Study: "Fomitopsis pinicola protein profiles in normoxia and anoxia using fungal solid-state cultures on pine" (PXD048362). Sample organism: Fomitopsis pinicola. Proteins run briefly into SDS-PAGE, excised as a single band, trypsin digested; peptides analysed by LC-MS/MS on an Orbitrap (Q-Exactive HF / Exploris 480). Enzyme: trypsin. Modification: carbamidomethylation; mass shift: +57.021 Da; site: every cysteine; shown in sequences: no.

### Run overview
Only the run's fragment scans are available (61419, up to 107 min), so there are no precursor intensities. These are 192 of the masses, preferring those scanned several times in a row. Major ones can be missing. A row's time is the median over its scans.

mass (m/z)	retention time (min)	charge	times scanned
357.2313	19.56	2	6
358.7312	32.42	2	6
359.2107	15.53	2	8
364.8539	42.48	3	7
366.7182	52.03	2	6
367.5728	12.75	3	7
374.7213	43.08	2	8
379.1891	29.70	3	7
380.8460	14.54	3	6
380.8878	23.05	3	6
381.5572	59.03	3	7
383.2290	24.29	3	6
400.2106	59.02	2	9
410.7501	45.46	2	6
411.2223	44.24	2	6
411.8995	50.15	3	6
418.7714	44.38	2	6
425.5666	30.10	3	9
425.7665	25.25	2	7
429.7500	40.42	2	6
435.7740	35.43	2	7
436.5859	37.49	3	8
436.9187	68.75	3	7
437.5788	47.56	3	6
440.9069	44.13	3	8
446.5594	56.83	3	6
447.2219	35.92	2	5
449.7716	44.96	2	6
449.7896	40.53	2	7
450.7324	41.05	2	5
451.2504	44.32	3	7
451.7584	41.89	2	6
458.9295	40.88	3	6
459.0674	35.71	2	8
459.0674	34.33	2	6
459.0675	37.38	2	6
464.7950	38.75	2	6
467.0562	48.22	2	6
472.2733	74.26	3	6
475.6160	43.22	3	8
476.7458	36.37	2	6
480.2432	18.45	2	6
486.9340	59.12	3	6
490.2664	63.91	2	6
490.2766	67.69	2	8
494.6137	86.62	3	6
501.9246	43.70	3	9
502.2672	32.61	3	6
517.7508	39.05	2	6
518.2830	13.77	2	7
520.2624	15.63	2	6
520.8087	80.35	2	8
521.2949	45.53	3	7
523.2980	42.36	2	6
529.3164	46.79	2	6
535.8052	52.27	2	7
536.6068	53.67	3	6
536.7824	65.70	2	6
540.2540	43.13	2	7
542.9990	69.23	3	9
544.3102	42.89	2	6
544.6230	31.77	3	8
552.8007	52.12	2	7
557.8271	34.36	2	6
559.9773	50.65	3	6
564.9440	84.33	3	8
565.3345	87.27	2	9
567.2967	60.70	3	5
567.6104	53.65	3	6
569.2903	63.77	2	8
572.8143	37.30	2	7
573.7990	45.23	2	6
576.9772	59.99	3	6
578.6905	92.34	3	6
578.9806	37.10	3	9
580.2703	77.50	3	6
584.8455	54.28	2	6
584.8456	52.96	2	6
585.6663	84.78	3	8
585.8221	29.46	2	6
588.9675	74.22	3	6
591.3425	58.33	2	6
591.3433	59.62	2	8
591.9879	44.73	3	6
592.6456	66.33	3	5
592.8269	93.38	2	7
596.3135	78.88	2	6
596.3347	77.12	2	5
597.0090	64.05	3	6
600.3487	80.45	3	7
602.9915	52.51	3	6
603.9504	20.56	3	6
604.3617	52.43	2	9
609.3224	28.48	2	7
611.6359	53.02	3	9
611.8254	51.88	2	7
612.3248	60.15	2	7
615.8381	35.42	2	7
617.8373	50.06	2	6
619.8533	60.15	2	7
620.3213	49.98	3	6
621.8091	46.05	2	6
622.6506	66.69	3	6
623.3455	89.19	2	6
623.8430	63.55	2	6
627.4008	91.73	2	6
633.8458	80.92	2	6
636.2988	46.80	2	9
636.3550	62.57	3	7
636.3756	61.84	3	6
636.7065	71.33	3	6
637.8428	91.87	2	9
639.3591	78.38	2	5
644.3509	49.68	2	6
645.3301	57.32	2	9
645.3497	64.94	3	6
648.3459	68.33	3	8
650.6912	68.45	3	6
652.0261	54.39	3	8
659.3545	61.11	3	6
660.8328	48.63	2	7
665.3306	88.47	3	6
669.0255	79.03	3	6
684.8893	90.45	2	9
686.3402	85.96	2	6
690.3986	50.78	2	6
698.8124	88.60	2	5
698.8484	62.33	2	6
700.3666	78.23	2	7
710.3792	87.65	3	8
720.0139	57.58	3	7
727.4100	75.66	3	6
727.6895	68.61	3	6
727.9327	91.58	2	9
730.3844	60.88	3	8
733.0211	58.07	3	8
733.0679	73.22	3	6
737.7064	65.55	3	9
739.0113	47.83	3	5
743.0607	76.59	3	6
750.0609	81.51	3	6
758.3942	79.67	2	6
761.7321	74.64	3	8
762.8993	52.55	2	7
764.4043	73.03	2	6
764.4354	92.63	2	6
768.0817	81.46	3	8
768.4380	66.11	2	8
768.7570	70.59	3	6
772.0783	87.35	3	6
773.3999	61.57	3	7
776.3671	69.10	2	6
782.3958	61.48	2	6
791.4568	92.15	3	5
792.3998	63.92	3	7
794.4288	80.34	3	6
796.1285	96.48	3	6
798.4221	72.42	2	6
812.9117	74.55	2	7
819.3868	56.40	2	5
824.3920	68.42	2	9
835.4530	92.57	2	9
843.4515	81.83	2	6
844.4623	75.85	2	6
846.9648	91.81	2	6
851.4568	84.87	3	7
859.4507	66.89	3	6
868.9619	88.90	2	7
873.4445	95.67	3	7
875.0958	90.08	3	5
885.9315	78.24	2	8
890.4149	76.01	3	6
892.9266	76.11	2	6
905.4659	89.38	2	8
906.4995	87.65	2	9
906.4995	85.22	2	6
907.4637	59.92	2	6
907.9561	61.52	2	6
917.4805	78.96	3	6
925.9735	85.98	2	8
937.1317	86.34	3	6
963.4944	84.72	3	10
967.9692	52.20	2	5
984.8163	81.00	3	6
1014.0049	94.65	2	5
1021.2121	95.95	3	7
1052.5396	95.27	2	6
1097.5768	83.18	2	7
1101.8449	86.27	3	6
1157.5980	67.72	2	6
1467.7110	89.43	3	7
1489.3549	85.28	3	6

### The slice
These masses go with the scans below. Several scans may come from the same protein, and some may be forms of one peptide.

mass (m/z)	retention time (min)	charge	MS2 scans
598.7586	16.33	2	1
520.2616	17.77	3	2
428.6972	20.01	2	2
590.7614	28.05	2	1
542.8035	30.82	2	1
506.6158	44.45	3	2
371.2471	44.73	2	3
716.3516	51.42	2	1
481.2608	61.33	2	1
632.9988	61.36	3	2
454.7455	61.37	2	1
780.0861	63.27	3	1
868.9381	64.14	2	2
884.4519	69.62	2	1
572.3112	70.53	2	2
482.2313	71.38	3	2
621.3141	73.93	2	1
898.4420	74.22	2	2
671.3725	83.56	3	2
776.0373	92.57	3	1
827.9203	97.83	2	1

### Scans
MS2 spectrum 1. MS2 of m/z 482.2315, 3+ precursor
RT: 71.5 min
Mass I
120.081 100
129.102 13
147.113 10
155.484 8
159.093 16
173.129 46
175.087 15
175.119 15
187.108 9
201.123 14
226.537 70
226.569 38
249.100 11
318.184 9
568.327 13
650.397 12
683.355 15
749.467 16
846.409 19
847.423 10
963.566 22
Candidate: FWQHYDVFFR (strong)
Protein: Sugar phosphate phosphatase (FOMPIDRAFT_1116265, S8EET3, Fomitopsis schrenkii)
Peak identities:
* 120.08 = Imm-F
* 159.09 = Imm-W
* 175.12 = y1
* 568.33 = y4
* 683.36 = y5
* 846.41 = y6

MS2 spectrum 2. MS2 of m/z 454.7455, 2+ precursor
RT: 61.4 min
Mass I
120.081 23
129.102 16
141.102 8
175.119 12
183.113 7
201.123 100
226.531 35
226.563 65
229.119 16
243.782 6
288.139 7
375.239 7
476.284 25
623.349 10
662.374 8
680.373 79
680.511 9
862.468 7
Candidate: DLGFTLSR (very strong)
Protein: mRNA 3'-end-processing protein RNA14 (FOMPIDRAFT_1163712, S8FN90, Fomitopsis schrenkii)
Peak identities:
* 120.08 = Imm-F
* 175.12 = y1
* 201.12 = a2
* 229.12 = b2
* 375.24 = y3
* 476.28 = y4
* 623.35 = y5
* 680.37 = y6

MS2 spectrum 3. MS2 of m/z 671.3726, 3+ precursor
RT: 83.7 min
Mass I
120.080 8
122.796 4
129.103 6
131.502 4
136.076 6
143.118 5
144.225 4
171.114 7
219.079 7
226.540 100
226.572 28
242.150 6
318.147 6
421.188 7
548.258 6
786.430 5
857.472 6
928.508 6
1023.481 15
Candidate: VAAATIASALGSAAANPTDLVK (weak)
Protein: Mitochondrial carrier (FOMPIDRAFT_1034659, S8EM84, Fomitopsis schrenkii), if the peptide is right
Peak identities:
* 129.10 = y1-H2O
* 143.12 = a2
* 171.11 = b2
* 242.15 = b3
* 786.43 = y7
* 857.47 = y8
* 928.51 = y9

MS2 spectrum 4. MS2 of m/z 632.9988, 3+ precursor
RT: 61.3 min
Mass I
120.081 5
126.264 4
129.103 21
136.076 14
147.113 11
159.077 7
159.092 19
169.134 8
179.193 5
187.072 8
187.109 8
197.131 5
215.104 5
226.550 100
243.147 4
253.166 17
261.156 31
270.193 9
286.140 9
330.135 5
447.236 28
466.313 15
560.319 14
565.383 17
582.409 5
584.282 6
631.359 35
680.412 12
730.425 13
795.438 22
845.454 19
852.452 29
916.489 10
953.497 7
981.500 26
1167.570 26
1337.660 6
Candidate: LRPVVDDGEADVALWNK (very strong)
Protein: Sugar phosphate phosphatase (FOMPIDRAFT_1116265, S8EET3, Fomitopsis schrenkii)
Peak identities:
* 129.10 = y1-H2O
* 147.11 = y1
* 159.08 = internal GE-CO
* 159.09 = Imm-W
* 169.13 = internal PV-CO
* 187.07 = internal GE
* 187.11 = internal VD-CO
* 197.13 = internal PV
* 215.10 = internal VD
* 243.15 = y2-H2O
* 253.17 = b2-NH3
* 261.16 = y2
* 270.19 = b2
* 286.14 = internal ADV
* 447.24 = y3
* 466.31 = b4
* 560.32 = y4
* 565.38 = b5
* 584.28 = b11^2
* 631.36 = y5
* 680.41 = b6
* 730.43 = y6
* 795.44 = b7
* 845.45 = y7
* 852.45 = b8
* 916.49 = y8
* 981.50 = b9
* 1167.57 = b11
* 1337.66 = b13

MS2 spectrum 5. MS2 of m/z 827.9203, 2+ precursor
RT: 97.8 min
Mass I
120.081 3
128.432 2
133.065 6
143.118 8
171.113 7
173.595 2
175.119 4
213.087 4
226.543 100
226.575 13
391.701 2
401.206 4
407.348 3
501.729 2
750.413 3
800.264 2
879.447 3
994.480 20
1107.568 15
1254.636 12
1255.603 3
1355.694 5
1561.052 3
Candidate: GLETFIDESEFVLR (very strong)
Protein: mRNA 3'-end-processing protein RNA14 (FOMPIDRAFT_1163712, S8FN90, Fomitopsis schrenkii)
Peak identities:
* 120.08 = Imm-F
* 143.12 = a2
* 171.11 = b2
* 175.12 = y1
* 401.21 = b4
* 750.41 = y6
* 879.45 = y7
* 994.48 = y8
* 1107.57 = y9
* 1254.64 = y10
* 1355.69 = y11

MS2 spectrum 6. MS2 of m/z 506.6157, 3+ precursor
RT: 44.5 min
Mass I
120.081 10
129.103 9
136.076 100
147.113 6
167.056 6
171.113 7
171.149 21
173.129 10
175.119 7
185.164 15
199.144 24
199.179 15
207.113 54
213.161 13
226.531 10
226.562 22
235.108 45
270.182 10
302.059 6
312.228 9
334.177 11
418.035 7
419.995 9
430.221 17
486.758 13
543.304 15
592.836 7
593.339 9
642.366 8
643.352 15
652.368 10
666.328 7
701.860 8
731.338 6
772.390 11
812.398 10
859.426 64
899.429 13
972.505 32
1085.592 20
Candidate: YAVVLLSEGRPGEK (very strong)
Protein: Sugar phosphate phosphatase (FOMPIDRAFT_1116265, S8EET3, Fomitopsis schrenkii)
Peak identities:
* 129.10 = y1-H2O
* 136.08 = Imm-Y
* 147.11 = y1
* 171.11 = internal AV
* 171.15 = internal VV-CO
* 185.16 = internal VL-CO
* 199.14 = internal VV
* 207.11 = a2
* 213.16 = internal VL
* 235.11 = b2
* 270.18 = internal AVV
* 312.23 = internal VVL
* 334.18 = b3
* 430.22 = y8^2
* 486.76 = y9^2
* 543.30 = y10^2
* 592.84 = y11^2
* 593.34 = b11^2
* 642.37 = y12^2
* 643.35 = y6
* 772.39 = y7
* 859.43 = y8
* 972.51 = y9
* 1085.59 = y10

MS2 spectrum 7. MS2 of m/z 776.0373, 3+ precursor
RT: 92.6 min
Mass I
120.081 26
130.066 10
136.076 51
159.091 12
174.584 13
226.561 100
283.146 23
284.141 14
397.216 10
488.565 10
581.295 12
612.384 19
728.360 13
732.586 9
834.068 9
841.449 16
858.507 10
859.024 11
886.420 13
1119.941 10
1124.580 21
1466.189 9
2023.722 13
Candidate: YFQGKDFMNAPWLFAEAYK (strong)
Protein: Sugar phosphate phosphatase (FOMPIDRAFT_1116265, S8EET3, Fomitopsis schrenkii)
Peak identities:
* 120.08 = Imm-F
* 136.08 = Imm-Y
* 159.09 = Imm-W
* 283.15 = a2
* 284.14 = internal PW
* 581.30 = y5
* 728.36 = y6
* 841.45 = y7
* 886.42 = b7
* 1124.58 = y9

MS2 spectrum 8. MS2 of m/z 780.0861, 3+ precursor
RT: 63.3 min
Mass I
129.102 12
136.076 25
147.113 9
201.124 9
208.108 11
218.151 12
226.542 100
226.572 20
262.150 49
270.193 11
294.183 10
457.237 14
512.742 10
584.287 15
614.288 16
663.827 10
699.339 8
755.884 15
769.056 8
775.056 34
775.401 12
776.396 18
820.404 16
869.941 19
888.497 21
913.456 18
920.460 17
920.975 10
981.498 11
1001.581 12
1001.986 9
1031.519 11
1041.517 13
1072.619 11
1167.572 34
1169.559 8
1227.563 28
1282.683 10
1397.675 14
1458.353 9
Relative to scan 4, this peptide measures about 441.26 Da heavier. The peaks in common include that scan's b2, b9, b11, b11^2 and y1. Moved by the same mass: that scan's y3 to 888.50 (y7 here), y4 to 1001.58 (y8 here), y5 to 1072.62 (y9 here).
Candidate: LRPVVDDGEADVALWNKEIAK (strong)
Protein: Sugar phosphate phosphatase (FOMPIDRAFT_1116265, S8EET3, Fomitopsis schrenkii)
Peak identities:
* 129.10 = y1-H2O
* 147.11 = y1
* 201.12 = y2-NH3
* 218.15 = y2
* 270.19 = b2
* 584.29 = b11^2
* 888.50 = y7
* 981.50 = b9
* 1001.58 = y8
* 1072.62 = y9
* 1167.57 = b11
Apparently also in the isolation window: QPLYTVEIAVADQHGTQLDSR/3 at m/z 781.06, with y2 262.15, y7 776.40, y8 913.46, y9 1041.52, y13 1397.68

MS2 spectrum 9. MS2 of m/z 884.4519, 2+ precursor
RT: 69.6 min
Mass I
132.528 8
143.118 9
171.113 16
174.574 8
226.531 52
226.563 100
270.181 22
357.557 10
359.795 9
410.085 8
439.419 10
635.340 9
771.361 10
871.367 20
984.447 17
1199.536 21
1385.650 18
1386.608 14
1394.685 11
Candidate: GIVLSVSQICSYDQAK (strong)
Protein: Mitochondrial carrier (FOMPIDRAFT_1034659, S8EM84, Fomitopsis schrenkii)
Peak identities:
* 143.12 = a2
* 171.11 = b2
* 270.18 = b3
* 871.37 = y7
* 984.45 = y8
* 1199.54 = y10
* 1385.65 = y12

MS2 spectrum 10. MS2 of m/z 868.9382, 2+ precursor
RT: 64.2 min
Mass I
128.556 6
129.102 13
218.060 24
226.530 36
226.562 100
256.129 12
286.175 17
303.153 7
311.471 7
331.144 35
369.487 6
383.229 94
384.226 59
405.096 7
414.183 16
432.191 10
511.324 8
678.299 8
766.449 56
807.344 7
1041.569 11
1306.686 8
Candidate: CGLTYTFQPGTKPPAV (very strong)
Protein: Ubiquitin-like domain-containing protein (FOMPIDRAFT_1142989, S8EEM3, Fomitopsis schrenkii)
Peak identities:
* 218.06 = b2
* 256.13 = internal PGT
* 286.18 = y3
* 303.15 = a3
* 331.14 = b3
* 383.23 = y4
* 384.23 = internal PGTK
* 414.18 = b4-H2O
* 432.19 = b4
* 511.32 = y5
* 678.30 = b6-H2O
* 766.45 = y8
* 1041.57 = y10

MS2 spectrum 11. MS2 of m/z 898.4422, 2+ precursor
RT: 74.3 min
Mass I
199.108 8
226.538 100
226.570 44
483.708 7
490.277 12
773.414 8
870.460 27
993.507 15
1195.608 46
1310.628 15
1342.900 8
Candidate: TPSSIDPNNPPWPAFR (strong)
Protein: Sugar phosphate phosphatase (FOMPIDRAFT_1116265, S8EET3, Fomitopsis schrenkii)
Peak identities:
* 199.11 = b2
* 490.28 = y4
* 773.41 = y6
* 870.46 = y7
* 1195.61 = y10
* 1310.63 = y11

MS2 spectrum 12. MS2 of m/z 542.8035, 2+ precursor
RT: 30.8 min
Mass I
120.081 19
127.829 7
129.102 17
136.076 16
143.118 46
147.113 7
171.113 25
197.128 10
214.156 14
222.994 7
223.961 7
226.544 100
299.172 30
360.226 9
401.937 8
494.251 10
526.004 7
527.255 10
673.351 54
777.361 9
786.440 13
Candidate: AVQIPTDNVK (very strong)
Protein: mRNA 3'-end-processing protein RNA14 (FOMPIDRAFT_1163712, S8FN90, Fomitopsis schrenkii)
Peak identities:
* 129.10 = y1-H2O
* 143.12 = a2
* 147.11 = y1
* 171.11 = b2
* 299.17 = b3
* 360.23 = y3
* 673.35 = y6
* 786.44 = y7

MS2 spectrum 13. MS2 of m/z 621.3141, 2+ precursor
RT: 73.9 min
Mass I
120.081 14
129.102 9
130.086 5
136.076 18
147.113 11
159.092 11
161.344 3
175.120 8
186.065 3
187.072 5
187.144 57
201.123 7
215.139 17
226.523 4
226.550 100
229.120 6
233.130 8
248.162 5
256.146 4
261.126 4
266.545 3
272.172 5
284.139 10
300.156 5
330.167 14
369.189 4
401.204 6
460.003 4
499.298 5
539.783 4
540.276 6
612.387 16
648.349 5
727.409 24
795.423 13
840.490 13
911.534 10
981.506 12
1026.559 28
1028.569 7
Candidate: YPWFVSDVTK (very strong)
Protein: Sugar phosphate phosphatase (FOMPIDRAFT_1116265, S8EET3, Fomitopsis schrenkii)
Peak identities:
* 120.08 = Imm-F
* 129.10 = y1-H2O
* 130.09 = y1-NH3
* 136.08 = Imm-Y
* 147.11 = y1
* 159.09 = Imm-W
* 233.13 = a2
* 248.16 = y2
* 261.13 = b2
* 539.78 = y9^2
* 648.35 = y6
* 795.42 = y7
* 981.51 = y8
Apparently also in the isolation window: TLDAIDLINPR/2 at m/z 620.85, with y1 175.12, b2 215.14, y2 272.17, b3 330.17, b4 401.20, y4 499.30, y5 612.39, y6 727.41, y7 840.49, y8 911.53, y9 1026.56

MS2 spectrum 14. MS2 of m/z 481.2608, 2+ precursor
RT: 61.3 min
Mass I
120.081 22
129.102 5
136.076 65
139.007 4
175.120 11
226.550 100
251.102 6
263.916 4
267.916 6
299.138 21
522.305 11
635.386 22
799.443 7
Candidate: YYLTFVR (moderate)
Protein: mRNA 3'-end-processing protein RNA14 (FOMPIDRAFT_1163712, S8FN90, Fomitopsis schrenkii), if the peptide is right
Peak identities:
* 120.08 = Imm-F
* 136.08 = Imm-Y
* 175.12 = y1
* 299.14 = a2
* 522.31 = y4
* 635.39 = y5

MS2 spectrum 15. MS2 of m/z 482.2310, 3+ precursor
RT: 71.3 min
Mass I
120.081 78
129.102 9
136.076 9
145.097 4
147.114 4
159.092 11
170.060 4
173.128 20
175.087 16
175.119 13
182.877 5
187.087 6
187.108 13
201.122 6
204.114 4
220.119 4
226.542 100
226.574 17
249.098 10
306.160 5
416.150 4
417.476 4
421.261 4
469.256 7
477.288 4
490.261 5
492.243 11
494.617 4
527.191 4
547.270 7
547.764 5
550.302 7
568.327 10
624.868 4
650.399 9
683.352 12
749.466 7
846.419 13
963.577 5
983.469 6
Same precursor as scan 1 and at about the same time. Shared peaks include scan 1's y1, y4, y5 and y6.
Candidate: FWQHYDVFFR (very strong)
Protein: Sugar phosphate phosphatase (FOMPIDRAFT_1116265, S8EET3, Fomitopsis schrenkii)
Peak identities:
* 120.08 = Imm-F
* 136.08 = Imm-Y
* 159.09 = Imm-W
* 175.12 = y1
* 306.16 = a2
* 469.26 = y3
* 492.24 = y7^2
* 547.27 = y8-H2O^2
* 547.76 = y8-NH3^2
* 568.33 = y4
* 683.35 = y5
* 846.42 = y6
* 983.47 = y7

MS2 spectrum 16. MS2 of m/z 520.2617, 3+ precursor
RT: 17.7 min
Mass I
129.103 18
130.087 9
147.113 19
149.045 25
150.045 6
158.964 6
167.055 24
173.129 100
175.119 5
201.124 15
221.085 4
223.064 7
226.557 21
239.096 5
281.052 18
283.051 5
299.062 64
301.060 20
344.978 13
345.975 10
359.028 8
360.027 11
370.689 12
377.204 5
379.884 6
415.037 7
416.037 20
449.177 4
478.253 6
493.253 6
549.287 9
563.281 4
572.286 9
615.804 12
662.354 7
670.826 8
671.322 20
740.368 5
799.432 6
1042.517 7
Candidate: SLQSTGGEHLATTEK (very strong)
Protein: Sugar phosphate phosphatase (FOMPIDRAFT_1116265, S8EET3, Fomitopsis schrenkii)
Peak identities:
* 129.10 = y1-H2O
* 130.09 = y1-NH3
* 147.11 = y1
* 173.13 = a2
* 201.12 = b2
* 377.20 = y3
* 478.25 = y4
* 493.25 = y9^2
* 549.29 = y5
* 563.28 = y11-H2O^2
* 572.29 = y11^2
* 615.80 = y12^2
* 670.83 = y13-H2O^2
* 671.32 = y13-NH3^2
* 799.43 = y7
* 1042.52 = y10

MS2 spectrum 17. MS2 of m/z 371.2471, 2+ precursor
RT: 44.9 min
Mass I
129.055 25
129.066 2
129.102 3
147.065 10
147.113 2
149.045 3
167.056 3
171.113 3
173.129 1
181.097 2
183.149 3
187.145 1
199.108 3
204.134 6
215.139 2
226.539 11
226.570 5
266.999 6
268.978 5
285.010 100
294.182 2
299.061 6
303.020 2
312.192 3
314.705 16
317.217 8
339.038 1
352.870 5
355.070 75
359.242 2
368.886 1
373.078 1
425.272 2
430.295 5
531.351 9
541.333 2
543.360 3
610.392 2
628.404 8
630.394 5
Candidate: LPTILGK (very strong)
Protein: Sugar phosphate phosphatase (FOMPIDRAFT_1116265, S8EET3, Fomitopsis schrenkii)
Peak identities:
* 129.10 = y1-H2O
* 147.11 = y1
* 183.15 = a2
* 204.13 = y2
* 294.18 = b3-H2O
* 312.19 = b3
* 314.71 = y6^2
* 317.22 = y3
* 425.27 = b4
* 430.30 = y4
* 531.35 = y5
* 610.39 = y6-H2O
* 628.40 = y6

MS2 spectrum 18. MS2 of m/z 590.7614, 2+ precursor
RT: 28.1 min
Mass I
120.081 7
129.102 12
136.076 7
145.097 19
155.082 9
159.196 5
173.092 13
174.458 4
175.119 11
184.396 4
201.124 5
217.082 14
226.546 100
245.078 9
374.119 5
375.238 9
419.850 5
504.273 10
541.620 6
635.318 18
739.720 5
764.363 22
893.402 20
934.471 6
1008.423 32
Candidate: ATDEEMESLR (very strong)
Protein: Sugar phosphate phosphatase (FOMPIDRAFT_1116265, S8EET3, Fomitopsis schrenkii)
Peak identities:
* 145.10 = a2
* 155.08 = b2-H2O
* 173.09 = b2
* 175.12 = y1
* 201.12 = internal SL
* 217.08 = internal TD
* 245.08 = internal DE
* 374.12 = internal DEE
* 375.24 = y3
* 504.27 = y4
* 635.32 = y5
* 764.36 = y6
* 893.40 = y7
* 1008.42 = y8

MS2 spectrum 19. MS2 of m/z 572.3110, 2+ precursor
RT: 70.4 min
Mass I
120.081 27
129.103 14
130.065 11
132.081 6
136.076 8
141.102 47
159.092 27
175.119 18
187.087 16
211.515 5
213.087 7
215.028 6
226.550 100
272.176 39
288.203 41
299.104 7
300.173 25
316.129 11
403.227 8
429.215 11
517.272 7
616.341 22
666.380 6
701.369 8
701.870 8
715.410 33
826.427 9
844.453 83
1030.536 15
Candidate: LWEVVNN(deam)LR (very strong)
Protein: Sugar phosphate phosphatase (FOMPIDRAFT_1116265, S8EET3, Fomitopsis schrenkii)
Peak identities:
* 159.09 = Imm-W
* 175.12 = y1
* 272.18 = a2
* 288.20 = y2
* 300.17 = b2
* 316.13 = internal WE
* 403.23 = y3
* 429.22 = b3
* 517.27 = y4
* 616.34 = y5
* 715.41 = y6
* 844.45 = y7
* 1030.54 = y8

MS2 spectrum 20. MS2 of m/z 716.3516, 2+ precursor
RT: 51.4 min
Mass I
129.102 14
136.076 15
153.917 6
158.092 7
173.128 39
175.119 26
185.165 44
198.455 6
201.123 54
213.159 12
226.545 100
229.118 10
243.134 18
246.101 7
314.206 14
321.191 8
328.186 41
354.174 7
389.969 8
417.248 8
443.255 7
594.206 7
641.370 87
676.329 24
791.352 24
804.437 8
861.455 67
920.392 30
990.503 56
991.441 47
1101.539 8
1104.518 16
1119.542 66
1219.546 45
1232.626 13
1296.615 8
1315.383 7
Candidate: LVDLAEDSGDIER (very strong)
Protein: mRNA 3'-end-processing protein RNA14 (FOMPIDRAFT_1163712, S8FN90, Fomitopsis schrenkii)
Peak identities:
* 158.09 = y1-NH3
* 175.12 = y1
* 185.17 = a2
* 213.16 = b2
* 328.19 = b3
* 417.25 = y3
* 676.33 = y6
* 791.35 = y7
* 920.39 = y8
* 991.44 = y9
* 1104.52 = y10
* 1219.55 = y11

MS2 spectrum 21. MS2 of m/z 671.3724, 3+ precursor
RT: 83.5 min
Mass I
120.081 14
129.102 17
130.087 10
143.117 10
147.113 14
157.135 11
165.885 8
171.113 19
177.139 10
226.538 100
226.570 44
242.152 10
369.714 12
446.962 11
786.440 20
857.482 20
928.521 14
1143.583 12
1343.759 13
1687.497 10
Candidate: VAAATIASALGSAAANPTDLVK (strong)
Protein: Mitochondrial carrier (FOMPIDRAFT_1034659, S8EM84, Fomitopsis schrenkii)
Peak identities:
* 129.10 = y1-H2O
* 130.09 = y1-NH3
* 143.12 = a2
* 147.11 = y1
* 171.11 = b2
* 242.15 = b3
* 786.44 = y7
* 857.48 = y8
* 928.52 = y9
* 1143.58 = y12

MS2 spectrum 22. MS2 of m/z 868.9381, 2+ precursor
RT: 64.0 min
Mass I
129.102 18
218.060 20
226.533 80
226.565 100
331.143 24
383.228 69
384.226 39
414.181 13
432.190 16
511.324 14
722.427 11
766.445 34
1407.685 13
Same precursor as scan 10 and at about the same time. Recurring here: that scan's b2, b3, b4, y4, y5 and y8.
Candidate: CGLTYTFQPGTKPPAV (strong)
Protein: Ubiquitin-like domain-containing protein (FOMPIDRAFT_1142989, S8EEM3, Fomitopsis schrenkii)
Peak identities:
* 218.06 = b2
* 331.14 = b3
* 383.23 = y4
* 384.23 = internal PGTK
* 414.18 = b4-H2O
* 432.19 = b4
* 511.32 = y5
* 766.45 = y8

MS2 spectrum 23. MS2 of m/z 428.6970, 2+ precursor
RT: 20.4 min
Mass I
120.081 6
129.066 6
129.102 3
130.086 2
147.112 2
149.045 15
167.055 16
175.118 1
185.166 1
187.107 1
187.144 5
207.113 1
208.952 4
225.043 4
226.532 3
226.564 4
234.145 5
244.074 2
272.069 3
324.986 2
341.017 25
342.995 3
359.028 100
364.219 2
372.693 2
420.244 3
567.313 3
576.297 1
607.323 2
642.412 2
Candidate: ECFSVSK (strong)
Protein: Sugar phosphate phosphatase (FOMPIDRAFT_1116265, S8EET3, Fomitopsis schrenkii)
Peak identities:
* 120.08 = Imm-F
* 129.10 = y1-H2O
* 130.09 = y1-NH3
* 147.11 = y1
* 234.15 = y2
* 272.07 = b2-H2O
* 420.24 = y4
* 567.31 = y5

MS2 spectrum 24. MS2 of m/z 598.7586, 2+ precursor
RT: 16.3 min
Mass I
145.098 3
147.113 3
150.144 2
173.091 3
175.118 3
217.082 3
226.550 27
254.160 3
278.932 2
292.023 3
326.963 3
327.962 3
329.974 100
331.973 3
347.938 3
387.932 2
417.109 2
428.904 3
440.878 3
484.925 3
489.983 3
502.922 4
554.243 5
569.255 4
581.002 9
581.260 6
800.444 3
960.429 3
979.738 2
Candidate: ATDEEM(ox)ESLR (weak)
Protein: Sugar phosphate phosphatase (FOMPIDRAFT_1116265, S8EET3, Fomitopsis schrenkii), if the peptide is right
Peak identities:
* 145.10 = a2
* 173.09 = b2
* 175.12 = y1
* 554.24 = y9-H2O^2
* 960.43 = y8-CH4SO

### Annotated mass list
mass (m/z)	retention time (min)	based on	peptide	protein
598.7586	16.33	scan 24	ATDEEM(ox)ESLR (uncertain)	Sugar phosphate phosphatase (S8EET3), if the peptide is right
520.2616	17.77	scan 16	SLQSTGGEHLATTEK	Sugar phosphate phosphatase (S8EET3)
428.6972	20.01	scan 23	ECFSVSK	Sugar phosphate phosphatase (S8EET3)
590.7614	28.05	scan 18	ATDEEMESLR	Sugar phosphate phosphatase (S8EET3)
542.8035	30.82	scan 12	AVQIPTDNVK	mRNA 3'-end-processing protein RNA14 (S8FN90)
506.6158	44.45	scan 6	YAVVLLSEGRPGEK	Sugar phosphate phosphatase (S8EET3)
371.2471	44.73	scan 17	LPTILGK	Sugar phosphate phosphatase (S8EET3)
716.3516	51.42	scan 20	LVDLAEDSGDIER	mRNA 3'-end-processing protein RNA14 (S8FN90)
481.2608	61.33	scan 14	YYLTFVR (uncertain)	mRNA 3'-end-processing protein RNA14 (S8FN90), if the peptide is right
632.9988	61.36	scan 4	LRPVVDDGEADVALWNK	Sugar phosphate phosphatase (S8EET3)
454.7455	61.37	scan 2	DLGFTLSR	mRNA 3'-end-processing protein RNA14 (S8FN90)
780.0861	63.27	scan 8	LRPVVDDGEADVALWNKEIAK	Sugar phosphate phosphatase (S8EET3)
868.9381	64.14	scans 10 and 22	CGLTYTFQPGTKPPAV	Ubiquitin-like domain-containing protein (S8EEM3)
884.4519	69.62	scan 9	GIVLSVSQICSYDQAK	Mitochondrial carrier (S8EM84)
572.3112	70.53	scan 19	LWEVVNN(deam)LR	Sugar phosphate phosphatase (S8EET3)
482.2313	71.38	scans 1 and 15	FWQHYDVFFR	Sugar phosphate phosphatase (S8EET3)
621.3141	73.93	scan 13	YPWFVSDVTK	Sugar phosphate phosphatase (S8EET3)
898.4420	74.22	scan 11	TPSSIDPNNPPWPAFR	Sugar phosphate phosphatase (S8EET3)
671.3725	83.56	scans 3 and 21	VAAATIASALGSAAANPTDLVK	Mitochondrial carrier (S8EM84)
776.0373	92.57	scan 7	YFQGKDFMNAPWLFAEAYK	Sugar phosphate phosphatase (S8EET3)
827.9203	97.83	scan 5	GLETFIDESEFVLR	mRNA 3'-end-processing protein RNA14 (S8FN90)

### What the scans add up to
- Scans 1, 4, 6, 7, 8, 11, 13, 15, 16, 17, 18, 19 and 23: 12 peptides of Sugar phosphate phosphatase (FOMPIDRAFT_1116265, S8EET3, Fomitopsis schrenkii). These scans cover residues 25-40, 56-62, 103-142, 148-164, 235-249, 259-267, 311-320, 339-348 and 474-487 of its 491 residues. Scan 24 may belong here too.
- Scans 2, 5, 12 and 20: 4 peptides of mRNA 3'-end-processing protein RNA14 (FOMPIDRAFT_1163712, S8FN90, Fomitopsis schrenkii). These scans cover residues 84-96, 222-231, 541-554 and 640-647 of its 841 residues. Scan 14 may belong here too.
- Scans 9 and 21: 2 peptides of Mitochondrial carrier (FOMPIDRAFT_1034659, S8EM84, Fomitopsis schrenkii). These scans cover residues 119-140 and 192-207 of its 309 residues. Scan 3 may belong here too.